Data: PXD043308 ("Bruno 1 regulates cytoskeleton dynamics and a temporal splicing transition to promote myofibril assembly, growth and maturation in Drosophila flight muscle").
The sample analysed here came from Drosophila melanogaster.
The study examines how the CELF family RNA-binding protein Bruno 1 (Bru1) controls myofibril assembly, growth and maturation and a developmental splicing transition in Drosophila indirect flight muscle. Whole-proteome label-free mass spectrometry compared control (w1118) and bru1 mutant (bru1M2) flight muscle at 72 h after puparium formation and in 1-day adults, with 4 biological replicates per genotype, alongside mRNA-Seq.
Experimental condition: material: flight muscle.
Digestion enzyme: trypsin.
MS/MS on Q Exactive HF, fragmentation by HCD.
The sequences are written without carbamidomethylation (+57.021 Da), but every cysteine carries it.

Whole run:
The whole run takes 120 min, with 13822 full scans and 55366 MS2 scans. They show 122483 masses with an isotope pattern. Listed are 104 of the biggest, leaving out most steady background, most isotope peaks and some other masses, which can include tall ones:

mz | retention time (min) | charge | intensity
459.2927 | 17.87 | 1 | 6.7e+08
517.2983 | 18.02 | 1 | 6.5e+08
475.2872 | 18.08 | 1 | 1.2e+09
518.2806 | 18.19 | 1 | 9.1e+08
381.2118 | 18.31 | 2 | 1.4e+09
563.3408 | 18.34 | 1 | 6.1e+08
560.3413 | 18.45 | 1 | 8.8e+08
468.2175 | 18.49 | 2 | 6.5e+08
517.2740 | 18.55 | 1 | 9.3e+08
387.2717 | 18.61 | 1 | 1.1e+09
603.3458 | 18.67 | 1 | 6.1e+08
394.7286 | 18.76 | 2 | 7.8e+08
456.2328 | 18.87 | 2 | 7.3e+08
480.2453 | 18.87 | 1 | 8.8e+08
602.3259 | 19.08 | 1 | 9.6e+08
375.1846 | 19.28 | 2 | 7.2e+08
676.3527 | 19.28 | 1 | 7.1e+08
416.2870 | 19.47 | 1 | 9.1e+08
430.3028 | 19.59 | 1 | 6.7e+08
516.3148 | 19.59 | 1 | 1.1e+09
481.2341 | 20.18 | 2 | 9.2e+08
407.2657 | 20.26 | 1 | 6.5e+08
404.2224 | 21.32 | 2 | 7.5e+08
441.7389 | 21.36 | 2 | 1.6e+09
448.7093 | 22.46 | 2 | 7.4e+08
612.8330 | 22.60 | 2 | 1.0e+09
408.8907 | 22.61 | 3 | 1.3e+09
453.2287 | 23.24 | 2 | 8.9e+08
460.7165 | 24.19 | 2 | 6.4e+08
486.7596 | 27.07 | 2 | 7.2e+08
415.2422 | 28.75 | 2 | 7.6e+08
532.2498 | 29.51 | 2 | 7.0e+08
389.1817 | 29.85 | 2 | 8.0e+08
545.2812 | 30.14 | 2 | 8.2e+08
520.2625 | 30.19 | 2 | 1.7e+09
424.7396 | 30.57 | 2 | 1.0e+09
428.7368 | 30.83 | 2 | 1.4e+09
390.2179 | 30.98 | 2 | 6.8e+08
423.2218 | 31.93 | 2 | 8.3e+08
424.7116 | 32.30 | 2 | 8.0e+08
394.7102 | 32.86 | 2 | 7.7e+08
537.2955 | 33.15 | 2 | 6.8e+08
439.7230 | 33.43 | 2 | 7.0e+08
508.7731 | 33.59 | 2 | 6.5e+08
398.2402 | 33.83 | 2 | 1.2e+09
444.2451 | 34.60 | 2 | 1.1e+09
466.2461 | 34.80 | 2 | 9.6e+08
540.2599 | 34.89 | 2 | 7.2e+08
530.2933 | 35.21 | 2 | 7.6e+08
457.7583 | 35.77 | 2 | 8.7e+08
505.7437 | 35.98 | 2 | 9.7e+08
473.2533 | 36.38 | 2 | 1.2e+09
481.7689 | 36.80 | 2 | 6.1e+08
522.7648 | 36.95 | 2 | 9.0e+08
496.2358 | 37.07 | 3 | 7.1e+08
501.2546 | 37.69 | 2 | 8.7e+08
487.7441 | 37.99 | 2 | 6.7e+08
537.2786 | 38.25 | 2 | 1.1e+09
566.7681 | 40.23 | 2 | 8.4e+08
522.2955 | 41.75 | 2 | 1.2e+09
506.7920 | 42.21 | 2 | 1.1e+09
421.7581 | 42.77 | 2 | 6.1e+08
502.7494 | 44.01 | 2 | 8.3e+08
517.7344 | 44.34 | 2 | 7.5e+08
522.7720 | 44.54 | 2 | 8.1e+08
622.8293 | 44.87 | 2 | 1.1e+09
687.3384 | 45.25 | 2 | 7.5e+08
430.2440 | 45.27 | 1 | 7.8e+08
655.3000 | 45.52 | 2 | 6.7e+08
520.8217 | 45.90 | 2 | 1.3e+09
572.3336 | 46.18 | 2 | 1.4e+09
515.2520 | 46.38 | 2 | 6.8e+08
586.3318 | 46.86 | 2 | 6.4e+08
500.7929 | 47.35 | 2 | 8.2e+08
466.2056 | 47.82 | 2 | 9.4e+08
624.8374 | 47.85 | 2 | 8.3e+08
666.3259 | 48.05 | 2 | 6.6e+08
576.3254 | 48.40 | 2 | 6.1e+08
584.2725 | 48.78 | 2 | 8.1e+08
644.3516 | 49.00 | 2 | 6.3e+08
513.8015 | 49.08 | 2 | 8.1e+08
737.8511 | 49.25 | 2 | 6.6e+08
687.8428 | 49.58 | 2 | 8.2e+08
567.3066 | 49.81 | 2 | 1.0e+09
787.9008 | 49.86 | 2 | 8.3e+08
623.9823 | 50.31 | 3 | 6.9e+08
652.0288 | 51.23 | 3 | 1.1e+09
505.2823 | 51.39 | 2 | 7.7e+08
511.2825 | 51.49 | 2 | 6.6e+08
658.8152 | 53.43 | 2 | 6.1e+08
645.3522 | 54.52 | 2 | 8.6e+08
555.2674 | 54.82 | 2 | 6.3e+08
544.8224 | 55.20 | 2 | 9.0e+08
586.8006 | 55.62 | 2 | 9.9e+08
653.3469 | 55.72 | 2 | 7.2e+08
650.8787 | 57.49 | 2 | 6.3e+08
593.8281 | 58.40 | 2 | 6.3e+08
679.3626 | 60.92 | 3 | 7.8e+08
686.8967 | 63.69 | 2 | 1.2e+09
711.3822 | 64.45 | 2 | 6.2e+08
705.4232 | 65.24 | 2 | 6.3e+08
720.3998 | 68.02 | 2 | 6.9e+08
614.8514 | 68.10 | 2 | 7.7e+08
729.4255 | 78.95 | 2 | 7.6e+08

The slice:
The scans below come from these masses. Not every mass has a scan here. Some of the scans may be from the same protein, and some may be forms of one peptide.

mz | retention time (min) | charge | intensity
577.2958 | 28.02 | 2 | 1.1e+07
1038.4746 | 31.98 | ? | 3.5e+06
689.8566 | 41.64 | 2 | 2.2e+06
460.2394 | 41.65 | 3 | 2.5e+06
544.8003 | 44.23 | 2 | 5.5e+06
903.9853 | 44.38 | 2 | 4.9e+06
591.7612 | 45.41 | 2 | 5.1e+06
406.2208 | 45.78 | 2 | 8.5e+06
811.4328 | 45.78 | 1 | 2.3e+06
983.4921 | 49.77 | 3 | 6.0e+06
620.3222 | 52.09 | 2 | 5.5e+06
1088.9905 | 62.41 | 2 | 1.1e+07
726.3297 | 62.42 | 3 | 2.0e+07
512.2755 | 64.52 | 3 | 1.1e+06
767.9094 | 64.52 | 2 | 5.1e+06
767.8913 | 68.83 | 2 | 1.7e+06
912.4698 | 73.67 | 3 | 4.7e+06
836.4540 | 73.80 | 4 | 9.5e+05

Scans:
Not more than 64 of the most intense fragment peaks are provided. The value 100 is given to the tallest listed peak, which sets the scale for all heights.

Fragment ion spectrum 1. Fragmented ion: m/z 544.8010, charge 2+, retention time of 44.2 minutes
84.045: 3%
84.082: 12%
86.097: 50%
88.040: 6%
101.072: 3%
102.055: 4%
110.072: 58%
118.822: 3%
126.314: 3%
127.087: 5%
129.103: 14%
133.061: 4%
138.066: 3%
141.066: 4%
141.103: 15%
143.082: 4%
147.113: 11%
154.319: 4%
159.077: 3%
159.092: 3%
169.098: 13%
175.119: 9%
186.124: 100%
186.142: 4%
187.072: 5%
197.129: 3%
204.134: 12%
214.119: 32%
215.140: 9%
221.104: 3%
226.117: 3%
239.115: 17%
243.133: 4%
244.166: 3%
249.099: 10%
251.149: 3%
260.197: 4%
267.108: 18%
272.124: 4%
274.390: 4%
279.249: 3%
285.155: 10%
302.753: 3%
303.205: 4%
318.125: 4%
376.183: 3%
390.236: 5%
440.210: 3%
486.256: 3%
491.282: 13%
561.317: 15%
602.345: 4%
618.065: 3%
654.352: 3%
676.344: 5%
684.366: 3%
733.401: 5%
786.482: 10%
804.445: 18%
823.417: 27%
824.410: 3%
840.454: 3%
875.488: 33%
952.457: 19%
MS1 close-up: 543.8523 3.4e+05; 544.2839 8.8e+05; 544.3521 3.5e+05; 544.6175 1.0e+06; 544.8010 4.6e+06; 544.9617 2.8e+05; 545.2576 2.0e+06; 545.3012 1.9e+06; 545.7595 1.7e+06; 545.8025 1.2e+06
Assigned peaks:
147.113: y1 +K
204.134: y2 +G
303.205: y3 +V
390.236: y4 +S
491.282: y5 +T
804.445: y8 +AEI
875.488: y9 +A
214.119: b2 +NV
285.155: b3 +A
129.103: y1-H2O
186.124: a2
143.082: int(AA)
197.129: int(IT-H2O)
215.140: int(IT)
243.133: int(EI)
272.124: int(AAE)
84.045: immonium E-H2O
84.082: immonium K-NH3
86.097: immonium L/I
102.055: immonium E
Sequences that fit:
1. NVAAEITSVGK, confident, 99%
From: ANON-66Db protein (anon-66Db, P91617)

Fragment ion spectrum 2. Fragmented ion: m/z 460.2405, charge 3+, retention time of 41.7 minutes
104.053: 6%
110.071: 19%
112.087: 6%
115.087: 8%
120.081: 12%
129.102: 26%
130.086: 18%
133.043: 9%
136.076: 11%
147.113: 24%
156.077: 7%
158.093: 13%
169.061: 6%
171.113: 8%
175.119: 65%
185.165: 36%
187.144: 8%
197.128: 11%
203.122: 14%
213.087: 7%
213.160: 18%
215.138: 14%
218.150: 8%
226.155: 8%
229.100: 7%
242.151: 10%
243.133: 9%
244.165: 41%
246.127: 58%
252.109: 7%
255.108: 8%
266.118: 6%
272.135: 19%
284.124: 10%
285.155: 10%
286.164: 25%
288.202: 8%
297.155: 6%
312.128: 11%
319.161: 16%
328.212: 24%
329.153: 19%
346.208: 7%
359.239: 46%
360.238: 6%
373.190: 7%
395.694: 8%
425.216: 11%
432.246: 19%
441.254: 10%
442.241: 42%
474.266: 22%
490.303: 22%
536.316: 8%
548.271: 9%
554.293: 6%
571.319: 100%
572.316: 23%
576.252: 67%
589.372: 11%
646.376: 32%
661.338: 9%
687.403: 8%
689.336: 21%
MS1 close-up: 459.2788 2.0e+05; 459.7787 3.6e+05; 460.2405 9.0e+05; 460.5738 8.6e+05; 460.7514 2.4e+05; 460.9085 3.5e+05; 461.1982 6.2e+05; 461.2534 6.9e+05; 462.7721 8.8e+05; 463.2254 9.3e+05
Assigned peaks:
175.119: y1 +R
288.202: y2 +L
359.239: y3 +A
474.266: y4 +D
571.319: y5 +P
286.164: y5++
158.093: y1-NH3
554.293: y5-NH3
169.061: b2-H2O
576.252: b6-H2O
689.336: b7-H2O
395.694: b8-H2O++
284.124: int(PDA)
110.071: immonium H
112.087: immonium R-NH3
Sequences that fit:
1. EGGVHNLTPDALR, probable, 90%
From: ANON-66Db protein (anon-66Db, P91617)

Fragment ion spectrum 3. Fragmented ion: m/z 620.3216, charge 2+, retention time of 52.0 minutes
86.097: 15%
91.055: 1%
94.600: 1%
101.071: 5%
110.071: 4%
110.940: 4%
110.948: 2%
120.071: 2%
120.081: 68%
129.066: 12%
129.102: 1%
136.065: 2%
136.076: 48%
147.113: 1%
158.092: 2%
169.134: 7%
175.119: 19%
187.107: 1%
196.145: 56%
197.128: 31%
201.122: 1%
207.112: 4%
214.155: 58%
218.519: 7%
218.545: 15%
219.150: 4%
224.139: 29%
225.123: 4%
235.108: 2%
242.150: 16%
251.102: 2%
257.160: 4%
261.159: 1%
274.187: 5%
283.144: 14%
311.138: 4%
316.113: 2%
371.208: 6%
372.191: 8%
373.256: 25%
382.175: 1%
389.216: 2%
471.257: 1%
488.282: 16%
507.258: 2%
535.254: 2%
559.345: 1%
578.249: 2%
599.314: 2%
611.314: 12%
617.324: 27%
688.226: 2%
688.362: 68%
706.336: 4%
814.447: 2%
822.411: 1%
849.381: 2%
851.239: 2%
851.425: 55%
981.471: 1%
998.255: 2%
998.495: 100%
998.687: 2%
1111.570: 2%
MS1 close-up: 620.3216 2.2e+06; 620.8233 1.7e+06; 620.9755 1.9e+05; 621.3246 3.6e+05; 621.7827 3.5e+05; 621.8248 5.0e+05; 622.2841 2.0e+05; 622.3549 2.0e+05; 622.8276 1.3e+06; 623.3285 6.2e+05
Assigned peaks:
175.119: y1 +R
274.187: y2 +V
373.256: y3 +V
488.282: y4 +D
617.324: y5 +E
688.362: y6 +A
851.425: y7 +Y
998.495: y8 +F
1111.570: y9 +I
242.150: b2 +QI
389.216: b3 +F
158.092: y1-NH3
257.160: y2-NH3
471.257: y4-NH3
599.314: y5-H2O
981.471: y8-NH3
224.139: b2-H2O
225.123: b2-NH3
371.208: b3-H2O
372.191: b3-NH3
535.254: b4-NH3
849.381: b7-H2O
101.071: a1
214.155: a2
611.314: precursor-H2O++
207.112: int(YA-CO)
235.108: int(YA)
261.159: int(IF)
283.144: int(FY-CO)
311.138: int(FY)
316.113: int(AED)
382.175: int(FYA)
86.097: immonium L/I
120.081: immonium F
136.076: immonium Y
Sequences that fit:
1. QIFYAEDVVR, confident, 99%
From: Small ribosomal subunit protein mS23 (mRpS23, Q8IP62)

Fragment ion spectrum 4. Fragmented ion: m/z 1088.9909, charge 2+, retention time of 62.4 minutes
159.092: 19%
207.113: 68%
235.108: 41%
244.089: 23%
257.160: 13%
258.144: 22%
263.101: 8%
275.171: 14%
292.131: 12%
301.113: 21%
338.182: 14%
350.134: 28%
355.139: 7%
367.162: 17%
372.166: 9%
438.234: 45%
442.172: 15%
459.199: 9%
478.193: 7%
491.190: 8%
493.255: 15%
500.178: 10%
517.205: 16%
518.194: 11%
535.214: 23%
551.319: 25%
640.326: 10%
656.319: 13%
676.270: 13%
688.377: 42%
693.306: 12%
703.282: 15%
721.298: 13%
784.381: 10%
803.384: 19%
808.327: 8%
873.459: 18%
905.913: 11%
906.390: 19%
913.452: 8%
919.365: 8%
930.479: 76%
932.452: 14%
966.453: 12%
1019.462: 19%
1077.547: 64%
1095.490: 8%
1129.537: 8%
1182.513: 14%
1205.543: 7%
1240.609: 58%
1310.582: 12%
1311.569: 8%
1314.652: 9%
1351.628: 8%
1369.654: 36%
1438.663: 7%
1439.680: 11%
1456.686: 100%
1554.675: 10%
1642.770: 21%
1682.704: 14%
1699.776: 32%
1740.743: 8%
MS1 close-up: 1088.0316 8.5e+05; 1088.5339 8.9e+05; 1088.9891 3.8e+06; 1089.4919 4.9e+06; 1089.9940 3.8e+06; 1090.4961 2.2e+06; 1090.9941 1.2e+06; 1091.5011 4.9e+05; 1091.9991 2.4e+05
Assigned peaks:
275.171: y2 +QK
438.234: y3 +Y
551.319: y4 +L
688.377: y5 +H
873.459: y7 +GQ
930.479: y8 +G
1077.547: y9 +F
1240.609: y10 +Y
1369.654: y11 +E
1456.686: y12 +S
1642.770: y13 +W
1699.776: y14 +G
235.108: b2 +SF
350.134: b3 +D
478.193: b4 +Q
535.214: b5 +G
721.298: b6 +W
808.327: b7 +S
257.160: y2-H2O
258.144: y2-NH3
913.452: y8-NH3
1438.663: y12-H2O
905.913: y15-NH3++
517.205: b5-H2O
703.282: b6-H2O
919.365: b8-H2O
207.113: a2
263.101: int(FD)
292.131: int(YQ)
301.113: int(DQG)
372.166: int(QGW)
459.199: int(QGWS)
159.092: immonium W
Sequences that fit:
1. SFDQGWSEYFGGQHLYQK, confident, 99%
From: NADH-ubiquinone oxidoreductase chain 5 (mt:ND5, P18932)

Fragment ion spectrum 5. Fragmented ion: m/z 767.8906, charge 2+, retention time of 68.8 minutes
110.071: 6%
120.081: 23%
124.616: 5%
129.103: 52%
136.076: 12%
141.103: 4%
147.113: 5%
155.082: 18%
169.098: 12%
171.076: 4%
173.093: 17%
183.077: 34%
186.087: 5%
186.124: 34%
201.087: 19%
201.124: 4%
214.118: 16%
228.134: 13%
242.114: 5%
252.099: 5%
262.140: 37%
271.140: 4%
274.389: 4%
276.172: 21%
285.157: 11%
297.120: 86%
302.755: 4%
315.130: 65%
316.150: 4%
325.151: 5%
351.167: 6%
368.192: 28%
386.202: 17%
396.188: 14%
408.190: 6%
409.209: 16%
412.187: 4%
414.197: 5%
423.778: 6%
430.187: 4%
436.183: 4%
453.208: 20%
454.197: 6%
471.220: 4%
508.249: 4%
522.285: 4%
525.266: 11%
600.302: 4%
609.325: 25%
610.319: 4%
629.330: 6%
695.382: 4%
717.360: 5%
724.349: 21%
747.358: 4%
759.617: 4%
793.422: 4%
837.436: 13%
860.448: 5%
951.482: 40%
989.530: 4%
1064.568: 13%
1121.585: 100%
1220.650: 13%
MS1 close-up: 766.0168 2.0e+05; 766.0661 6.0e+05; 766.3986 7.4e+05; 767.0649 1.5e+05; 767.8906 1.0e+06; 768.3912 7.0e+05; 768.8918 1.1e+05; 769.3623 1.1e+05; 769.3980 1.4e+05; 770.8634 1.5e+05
Assigned peaks:
262.140: y2 +KD
409.209: y3 +F
609.325: y5 +SL
724.349: y6 +D
837.436: y7 +I
951.482: y8 +N
1064.568: y9 +I
1121.585: y10 +G
1220.650: y11 +V
201.087: b2 +EA
315.130: b3 +N
414.197: b4 +V
471.220: b5 +G
183.077: b2-H2O
297.120: b3-H2O
396.188: b4-H2O
453.208: b5-H2O
454.197: b5-NH3
793.422: b8-H2O
173.093: a2
386.202: a4
186.087: int(AN)
186.124: int(NV-CO)
201.124: int(SL)
214.118: int(NV)
228.134: int(IN)
271.140: int(NVG)
276.172: int(FK)
285.157: int(ANV)
316.150: int(IDS)
120.081: immonium F
Sequences that fit:
1. EANVGINIDSLFKD, confident, 99%
From: Small ribosomal subunit protein mS23 (mRpS23, Q8IP62)

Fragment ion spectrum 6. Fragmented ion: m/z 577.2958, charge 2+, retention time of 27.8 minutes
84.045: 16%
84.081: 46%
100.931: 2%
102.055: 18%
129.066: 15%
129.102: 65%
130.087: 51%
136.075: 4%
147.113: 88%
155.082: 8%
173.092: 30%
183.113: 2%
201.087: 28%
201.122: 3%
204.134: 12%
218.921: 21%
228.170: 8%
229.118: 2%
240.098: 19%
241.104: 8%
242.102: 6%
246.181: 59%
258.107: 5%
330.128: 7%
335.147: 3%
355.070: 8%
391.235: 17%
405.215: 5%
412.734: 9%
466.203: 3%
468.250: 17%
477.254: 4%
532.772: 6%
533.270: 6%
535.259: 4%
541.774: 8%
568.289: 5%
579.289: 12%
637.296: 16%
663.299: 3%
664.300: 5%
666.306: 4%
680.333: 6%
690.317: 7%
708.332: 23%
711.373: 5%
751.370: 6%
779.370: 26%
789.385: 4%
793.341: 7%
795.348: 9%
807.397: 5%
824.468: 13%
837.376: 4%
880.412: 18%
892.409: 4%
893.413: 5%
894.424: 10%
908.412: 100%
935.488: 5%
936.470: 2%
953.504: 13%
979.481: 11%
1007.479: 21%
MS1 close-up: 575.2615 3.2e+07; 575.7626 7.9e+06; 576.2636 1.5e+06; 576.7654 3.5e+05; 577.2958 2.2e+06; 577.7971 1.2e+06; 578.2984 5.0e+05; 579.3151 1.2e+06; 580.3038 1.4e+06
Assigned peaks: -
Sequences that fit: no reliable match

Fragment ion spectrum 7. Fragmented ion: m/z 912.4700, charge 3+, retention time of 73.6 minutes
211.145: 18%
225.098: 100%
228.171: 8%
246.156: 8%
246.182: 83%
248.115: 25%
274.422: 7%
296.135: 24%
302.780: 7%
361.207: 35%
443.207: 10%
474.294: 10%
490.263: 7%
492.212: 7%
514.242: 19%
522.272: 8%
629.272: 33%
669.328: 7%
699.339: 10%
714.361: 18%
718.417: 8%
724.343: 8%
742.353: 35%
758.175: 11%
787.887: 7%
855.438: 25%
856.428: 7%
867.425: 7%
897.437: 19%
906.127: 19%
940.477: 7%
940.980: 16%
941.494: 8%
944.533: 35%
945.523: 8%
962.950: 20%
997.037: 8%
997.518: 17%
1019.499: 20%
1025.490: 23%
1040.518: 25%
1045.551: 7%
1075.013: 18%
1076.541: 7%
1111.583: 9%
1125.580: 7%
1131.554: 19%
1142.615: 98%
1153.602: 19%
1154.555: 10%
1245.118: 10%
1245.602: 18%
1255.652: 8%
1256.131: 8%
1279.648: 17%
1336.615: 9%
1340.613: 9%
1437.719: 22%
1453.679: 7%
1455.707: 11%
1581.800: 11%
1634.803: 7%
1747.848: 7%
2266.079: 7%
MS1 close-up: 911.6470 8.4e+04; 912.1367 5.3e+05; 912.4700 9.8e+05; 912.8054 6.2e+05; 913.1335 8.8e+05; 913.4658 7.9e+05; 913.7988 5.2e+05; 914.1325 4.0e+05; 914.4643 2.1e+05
Assigned peaks:
246.182: y2 +VK
361.207: y3 +D
474.294: y4 +I
718.417: y6 +ML
1045.551: y9 +TPE
1142.615: y10 +P
1437.719: y13 +GTH
1581.800: y15 +GS
940.477: y18++ +GQL
997.037: y19++ +L
1255.652: y24++
225.098: b2 +HS
296.135: b3 +A
443.207: b4 +F
514.242: b5 +A
629.272: b6 +D
742.353: b7 +I
855.438: b8 +L
1040.518: b10 +GQ
1153.602: b11 +L
1455.707: b15
1245.118: b24++
228.171: y2-H2O
1125.580: y10-NH3
724.343: b7-H2O
669.328: b14-NH3++
787.887: b16-H2O++
714.361: a7
906.127: precursor-H2O+++
699.339: int(PEMLID)
940.980: y18++ 13C
Sequences that fit:
1. HSAFADILGQLGSGTHPTPEMLIDVK picked at isotope +1, confident, 99%
From: ANON-66Db protein (anon-66Db, P91617)

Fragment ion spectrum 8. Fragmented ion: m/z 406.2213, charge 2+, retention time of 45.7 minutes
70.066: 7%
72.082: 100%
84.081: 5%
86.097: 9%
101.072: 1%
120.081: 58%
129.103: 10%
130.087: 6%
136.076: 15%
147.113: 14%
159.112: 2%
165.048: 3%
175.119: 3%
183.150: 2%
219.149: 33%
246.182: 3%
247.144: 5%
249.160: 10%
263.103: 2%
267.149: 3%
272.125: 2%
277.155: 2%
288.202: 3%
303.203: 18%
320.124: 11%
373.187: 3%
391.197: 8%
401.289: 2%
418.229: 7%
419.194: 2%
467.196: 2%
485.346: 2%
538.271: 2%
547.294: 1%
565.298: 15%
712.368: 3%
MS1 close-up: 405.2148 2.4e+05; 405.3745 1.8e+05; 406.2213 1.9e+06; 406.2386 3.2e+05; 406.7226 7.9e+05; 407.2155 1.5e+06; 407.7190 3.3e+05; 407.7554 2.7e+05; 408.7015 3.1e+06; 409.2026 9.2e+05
Assigned peaks:
147.113: y1 +K
246.182: y2 +V
303.203: y3 +G
418.229: y4 +D
565.298: y5 +F
712.368: y6 +F
247.144: b2 +VF
129.103: y1-H2O
130.087: y1-NH3
547.294: y5-H2O
219.149: a2
263.103: int(FD)
272.125: int(DGV)
320.124: int(FDG)
419.194: int(FDGV)
467.196: int(FFDG)
72.082: immonium V
84.081: immonium K-NH3
120.081: immonium F
Sequences that fit:
1. VFFDGVK, confident, 99%
From: ANON-66Db protein (anon-66Db, P91617)

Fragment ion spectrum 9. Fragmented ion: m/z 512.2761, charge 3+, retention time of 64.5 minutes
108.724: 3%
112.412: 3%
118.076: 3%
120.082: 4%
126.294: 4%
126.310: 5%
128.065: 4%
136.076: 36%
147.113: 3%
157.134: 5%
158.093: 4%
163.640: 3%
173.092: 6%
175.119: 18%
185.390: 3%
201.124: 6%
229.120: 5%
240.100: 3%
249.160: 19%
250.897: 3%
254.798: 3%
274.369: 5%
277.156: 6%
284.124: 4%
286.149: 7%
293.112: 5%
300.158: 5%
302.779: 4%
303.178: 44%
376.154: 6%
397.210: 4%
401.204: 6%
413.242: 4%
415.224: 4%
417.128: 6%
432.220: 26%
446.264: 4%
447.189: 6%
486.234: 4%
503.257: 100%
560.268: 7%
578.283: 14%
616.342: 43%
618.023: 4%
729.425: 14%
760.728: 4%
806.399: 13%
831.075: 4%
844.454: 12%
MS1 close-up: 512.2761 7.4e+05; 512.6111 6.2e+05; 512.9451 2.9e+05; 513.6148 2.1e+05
Assigned peaks:
175.119: y1 +R
303.178: y2 +Q
432.220: y3 +E
503.257: y4 +A
616.342: y5 +L
729.425: y6 +L
844.454: y7 +D
277.156: b2 +IY
578.283: b5 +ETA
806.399: b7 +LD
158.093: y1-NH3
286.149: y2-NH3
486.234: y4-NH3
300.158: y5-NH3++
560.268: b5-H2O
249.160: a2
173.092: int(TA)
201.124: int(LD-CO)
229.120: int(LD)
293.112: int(YE)
401.204: int(TALD)
413.242: int(ALDL)
136.076: immonium Y
Sequences that fit:
1. IYETALDLLAEQR, confident, 99%
From: Small ribosomal subunit protein mS23 (mRpS23, Q8IP62)

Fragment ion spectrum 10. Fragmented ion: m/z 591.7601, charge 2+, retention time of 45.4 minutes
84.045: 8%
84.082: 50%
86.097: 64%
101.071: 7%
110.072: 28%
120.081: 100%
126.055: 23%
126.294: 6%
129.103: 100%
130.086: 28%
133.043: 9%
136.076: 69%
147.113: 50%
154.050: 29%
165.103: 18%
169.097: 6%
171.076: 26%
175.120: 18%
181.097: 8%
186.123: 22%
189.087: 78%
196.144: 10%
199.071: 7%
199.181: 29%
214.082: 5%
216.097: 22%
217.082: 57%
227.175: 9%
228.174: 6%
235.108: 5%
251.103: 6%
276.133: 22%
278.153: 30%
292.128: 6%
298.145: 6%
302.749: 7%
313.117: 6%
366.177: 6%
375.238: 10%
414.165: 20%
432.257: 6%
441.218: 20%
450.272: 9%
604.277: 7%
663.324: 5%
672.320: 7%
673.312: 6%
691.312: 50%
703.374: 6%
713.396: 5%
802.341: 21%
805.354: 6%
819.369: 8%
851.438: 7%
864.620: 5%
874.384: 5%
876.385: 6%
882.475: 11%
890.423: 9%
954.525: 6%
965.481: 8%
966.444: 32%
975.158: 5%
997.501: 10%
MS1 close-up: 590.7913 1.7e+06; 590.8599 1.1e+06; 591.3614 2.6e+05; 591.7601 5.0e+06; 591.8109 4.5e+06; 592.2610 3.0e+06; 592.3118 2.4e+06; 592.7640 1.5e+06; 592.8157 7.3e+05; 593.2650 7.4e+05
Assigned peaks:
147.113: y1 +K
278.153: y2 +M
441.218: y3 +Y
604.277: y4 +Y
691.312: y5 +S
819.369: y6 +Q
966.444: y7 +F
217.082: b2 +SE
129.103: y1-H2O
130.086: y1-NH3
802.341: y6-NH3
199.071: b2-H2O
189.087: a2
216.097: int(QS)
251.103: int(SY)
276.133: int(FQ)
414.165: int(SYY)
84.045: immonium E-H2O
84.082: immonium K-NH3
101.071: immonium Q
120.081: immonium F
136.076: immonium Y
Sequences that fit:
1. SEFQSYYMK, confident, 99%
From: ANON-66Db protein (anon-66Db, P91617)

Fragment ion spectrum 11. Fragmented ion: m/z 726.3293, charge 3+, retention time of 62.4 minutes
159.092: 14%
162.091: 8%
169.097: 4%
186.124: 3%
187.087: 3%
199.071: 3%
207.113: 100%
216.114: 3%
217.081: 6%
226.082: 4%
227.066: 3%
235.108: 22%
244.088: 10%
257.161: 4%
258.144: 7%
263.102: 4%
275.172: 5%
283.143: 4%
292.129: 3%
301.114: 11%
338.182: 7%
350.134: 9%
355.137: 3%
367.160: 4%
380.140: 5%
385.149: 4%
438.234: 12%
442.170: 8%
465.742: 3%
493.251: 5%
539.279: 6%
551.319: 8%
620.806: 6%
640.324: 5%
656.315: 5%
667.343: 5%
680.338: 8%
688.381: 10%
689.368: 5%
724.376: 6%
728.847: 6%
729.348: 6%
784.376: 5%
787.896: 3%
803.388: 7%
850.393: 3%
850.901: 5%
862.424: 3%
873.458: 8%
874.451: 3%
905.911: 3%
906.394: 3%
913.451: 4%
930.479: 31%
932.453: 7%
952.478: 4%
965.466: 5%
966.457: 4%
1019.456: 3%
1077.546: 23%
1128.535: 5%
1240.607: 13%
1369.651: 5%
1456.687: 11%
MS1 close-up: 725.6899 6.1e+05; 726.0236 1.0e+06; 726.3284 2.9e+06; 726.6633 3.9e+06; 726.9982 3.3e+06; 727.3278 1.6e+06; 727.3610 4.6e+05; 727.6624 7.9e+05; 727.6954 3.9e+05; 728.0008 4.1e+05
The same neutral mass as scan 4, at another charge and at about the same time. The peaks in common include scan 4's y4, y5, y7, y8, y9, y10, y11 and y12.
Assigned peaks:
275.172: y2 +QK
438.234: y3 +Y
551.319: y4 +L
688.381: y5 +H
873.458: y7 +GQ
930.479: y8 +G
465.742: y8++
1077.546: y9 +F
539.279: y9++
1240.607: y10 +Y
620.806: y10++
1369.651: y11 +E
1456.687: y12 +S
728.847: y12++
850.393: y14++ +GW
235.108: b2 +SF
350.134: b3 +D
257.161: y2-H2O
258.144: y2-NH3
913.451: y8-NH3
905.911: y15-NH3++
207.113: a2
199.071: int(SE-H2O)
217.081: int(SE)
263.102: int(FD)
292.129: int(YQ)
301.114: int(DQG)
159.092: immonium W
729.348: y12++ 13C
850.901: y14++ 13C
Sequences that fit:
1. SFDQGWSEYFGGQHLYQK, confident, 99%
From: NADH-ubiquinone oxidoreductase chain 5 (mt:ND5, P18932)

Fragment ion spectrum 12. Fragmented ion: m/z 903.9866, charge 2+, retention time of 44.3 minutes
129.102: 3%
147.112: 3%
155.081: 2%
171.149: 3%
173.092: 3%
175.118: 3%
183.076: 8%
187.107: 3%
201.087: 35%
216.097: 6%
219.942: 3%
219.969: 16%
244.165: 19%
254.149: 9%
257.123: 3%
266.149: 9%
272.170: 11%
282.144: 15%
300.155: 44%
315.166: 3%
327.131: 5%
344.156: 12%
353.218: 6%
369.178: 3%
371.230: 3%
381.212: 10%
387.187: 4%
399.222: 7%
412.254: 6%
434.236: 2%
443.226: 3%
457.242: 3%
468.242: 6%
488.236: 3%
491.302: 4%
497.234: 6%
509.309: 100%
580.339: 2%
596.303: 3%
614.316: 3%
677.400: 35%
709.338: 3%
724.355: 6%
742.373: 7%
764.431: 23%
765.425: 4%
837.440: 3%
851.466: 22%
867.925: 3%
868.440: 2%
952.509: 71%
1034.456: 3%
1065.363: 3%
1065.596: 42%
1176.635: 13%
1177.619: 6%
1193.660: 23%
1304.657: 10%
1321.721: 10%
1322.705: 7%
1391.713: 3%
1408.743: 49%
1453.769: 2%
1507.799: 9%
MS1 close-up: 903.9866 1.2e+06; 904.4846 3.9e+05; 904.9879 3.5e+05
Assigned peaks:
147.112: y1 +K
244.165: y2 +P
412.254: y4 +PA
509.309: y5 +P
580.339: y6 +A
677.400: y7 +P
764.431: y8 +S
851.466: y9 +S
952.509: y10 +T
1065.596: y11 +I
1193.660: y12 +Q
1321.721: y13 +Q
1408.743: y14 +S
1507.799: y15 +V
201.087: b2 +EA
300.155: b3 +V
399.222: b4 +V
614.316: b6 +SQ
742.373: b7 +Q
129.102: y1-H2O
1176.635: y12-NH3
1391.713: y14-NH3
183.076: b2-H2O
282.144: b3-H2O
381.212: b4-H2O
468.242: b5-H2O
596.303: b6-H2O
724.355: b7-H2O
837.440: b8-H2O
173.092: a2
371.230: a4
187.107: int(VS)
216.097: int(SQ)
257.123: int(QQ)
266.149: int(PAP)
315.166: int(VSQ)
344.156: int(SQQ)
443.226: int(VSQQ)
457.242: int(SQQI)
Sequences that fit:
1. EAVVSQQITSSPAPPAPK, confident, 99%
From: Small ribosomal subunit protein mS23 (mRpS23, Q8IP62)

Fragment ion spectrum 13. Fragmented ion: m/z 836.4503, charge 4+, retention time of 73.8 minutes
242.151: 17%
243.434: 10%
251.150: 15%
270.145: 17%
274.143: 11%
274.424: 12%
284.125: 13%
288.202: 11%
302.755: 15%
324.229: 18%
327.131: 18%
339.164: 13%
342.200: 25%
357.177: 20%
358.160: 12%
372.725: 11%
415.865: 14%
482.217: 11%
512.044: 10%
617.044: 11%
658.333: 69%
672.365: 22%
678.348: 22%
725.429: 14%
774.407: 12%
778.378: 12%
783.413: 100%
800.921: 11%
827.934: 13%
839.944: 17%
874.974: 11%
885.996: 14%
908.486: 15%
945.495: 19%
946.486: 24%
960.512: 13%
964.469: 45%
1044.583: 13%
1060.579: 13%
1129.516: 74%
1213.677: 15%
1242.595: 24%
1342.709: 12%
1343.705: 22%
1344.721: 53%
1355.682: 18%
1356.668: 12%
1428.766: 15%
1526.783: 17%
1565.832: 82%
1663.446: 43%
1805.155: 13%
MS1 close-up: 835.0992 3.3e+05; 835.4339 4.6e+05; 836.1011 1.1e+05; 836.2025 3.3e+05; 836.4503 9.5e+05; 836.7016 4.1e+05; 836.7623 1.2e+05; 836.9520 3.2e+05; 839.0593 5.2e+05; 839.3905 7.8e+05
Assigned peaks:
658.333: y5
1129.516: y9
1242.595: y10 +L
1355.682: y11 +L
678.348: y11++
1565.832: y13 +PI
783.413: y13++
839.944: y14++ +L
908.486: y15++ +H
1342.709: b24++
778.378: y6-NH3
270.145: b3-H2O
357.177: b4-H2O
242.151: int(IQ)
251.150: int(HI)
324.229: int(LPI)
Sequences that fit:
1. VSTSIQGEHITLFLHLPILLGYNHPNNWK picked at isotope +1, probable, 85%
From: ANON-66Db protein (anon-66Db, P91617)

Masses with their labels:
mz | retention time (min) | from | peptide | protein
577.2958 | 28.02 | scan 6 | unlabelled | -
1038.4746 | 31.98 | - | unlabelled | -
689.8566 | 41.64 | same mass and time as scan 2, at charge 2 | EGGVHNLTPDALR | anon-66Db
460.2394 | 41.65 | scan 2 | EGGVHNLTPDALR | anon-66Db
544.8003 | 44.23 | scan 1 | NVAAEITSVGK | anon-66Db
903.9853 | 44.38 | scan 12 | EAVVSQQITSSPAPPAPK | mRpS23
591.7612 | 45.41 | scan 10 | SEFQSYYMK | anon-66Db
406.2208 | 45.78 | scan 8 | VFFDGVK | anon-66Db
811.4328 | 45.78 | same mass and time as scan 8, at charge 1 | VFFDGVK | anon-66Db
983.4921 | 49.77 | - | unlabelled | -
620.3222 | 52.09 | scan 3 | QIFYAEDVVR | mRpS23
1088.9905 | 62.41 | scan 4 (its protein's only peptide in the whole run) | SFDQGWSEYFGGQHLYQK | mt:ND5 (rests on one peptide)
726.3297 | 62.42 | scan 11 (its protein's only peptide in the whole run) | SFDQGWSEYFGGQHLYQK | mt:ND5 (rests on one peptide)
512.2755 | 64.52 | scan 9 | IYETALDLLAEQR | mRpS23
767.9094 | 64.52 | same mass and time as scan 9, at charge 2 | IYETALDLLAEQR | mRpS23
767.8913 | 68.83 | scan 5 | EANVGINIDSLFKD | mRpS23
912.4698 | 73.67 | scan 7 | HSAFADILGQLGSGTHPTPEMLIDVK picked at isotope +1 | anon-66Db
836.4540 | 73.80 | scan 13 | VSTSIQGEHITLFLHLPILLGYNHPNNWK picked at isotope +1 | anon-66Db

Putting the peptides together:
- Scans 1, 2, 7, 8, 10 and 13: 6 peptides of ANON-66Db protein (anon-66Db, P91617). These scans cover residues 60-70, 158-164, 247-255, 281-306, 360-372 and 400-428 of its 436 residues.
- Scans 3, 5, 9 and 12: 4 peptides of Small ribosomal subunit protein mS23 (mRpS23, Q8IP62). These scans cover residues 59-68, 113-125, 155-172 and 176-189 of its 189 residues.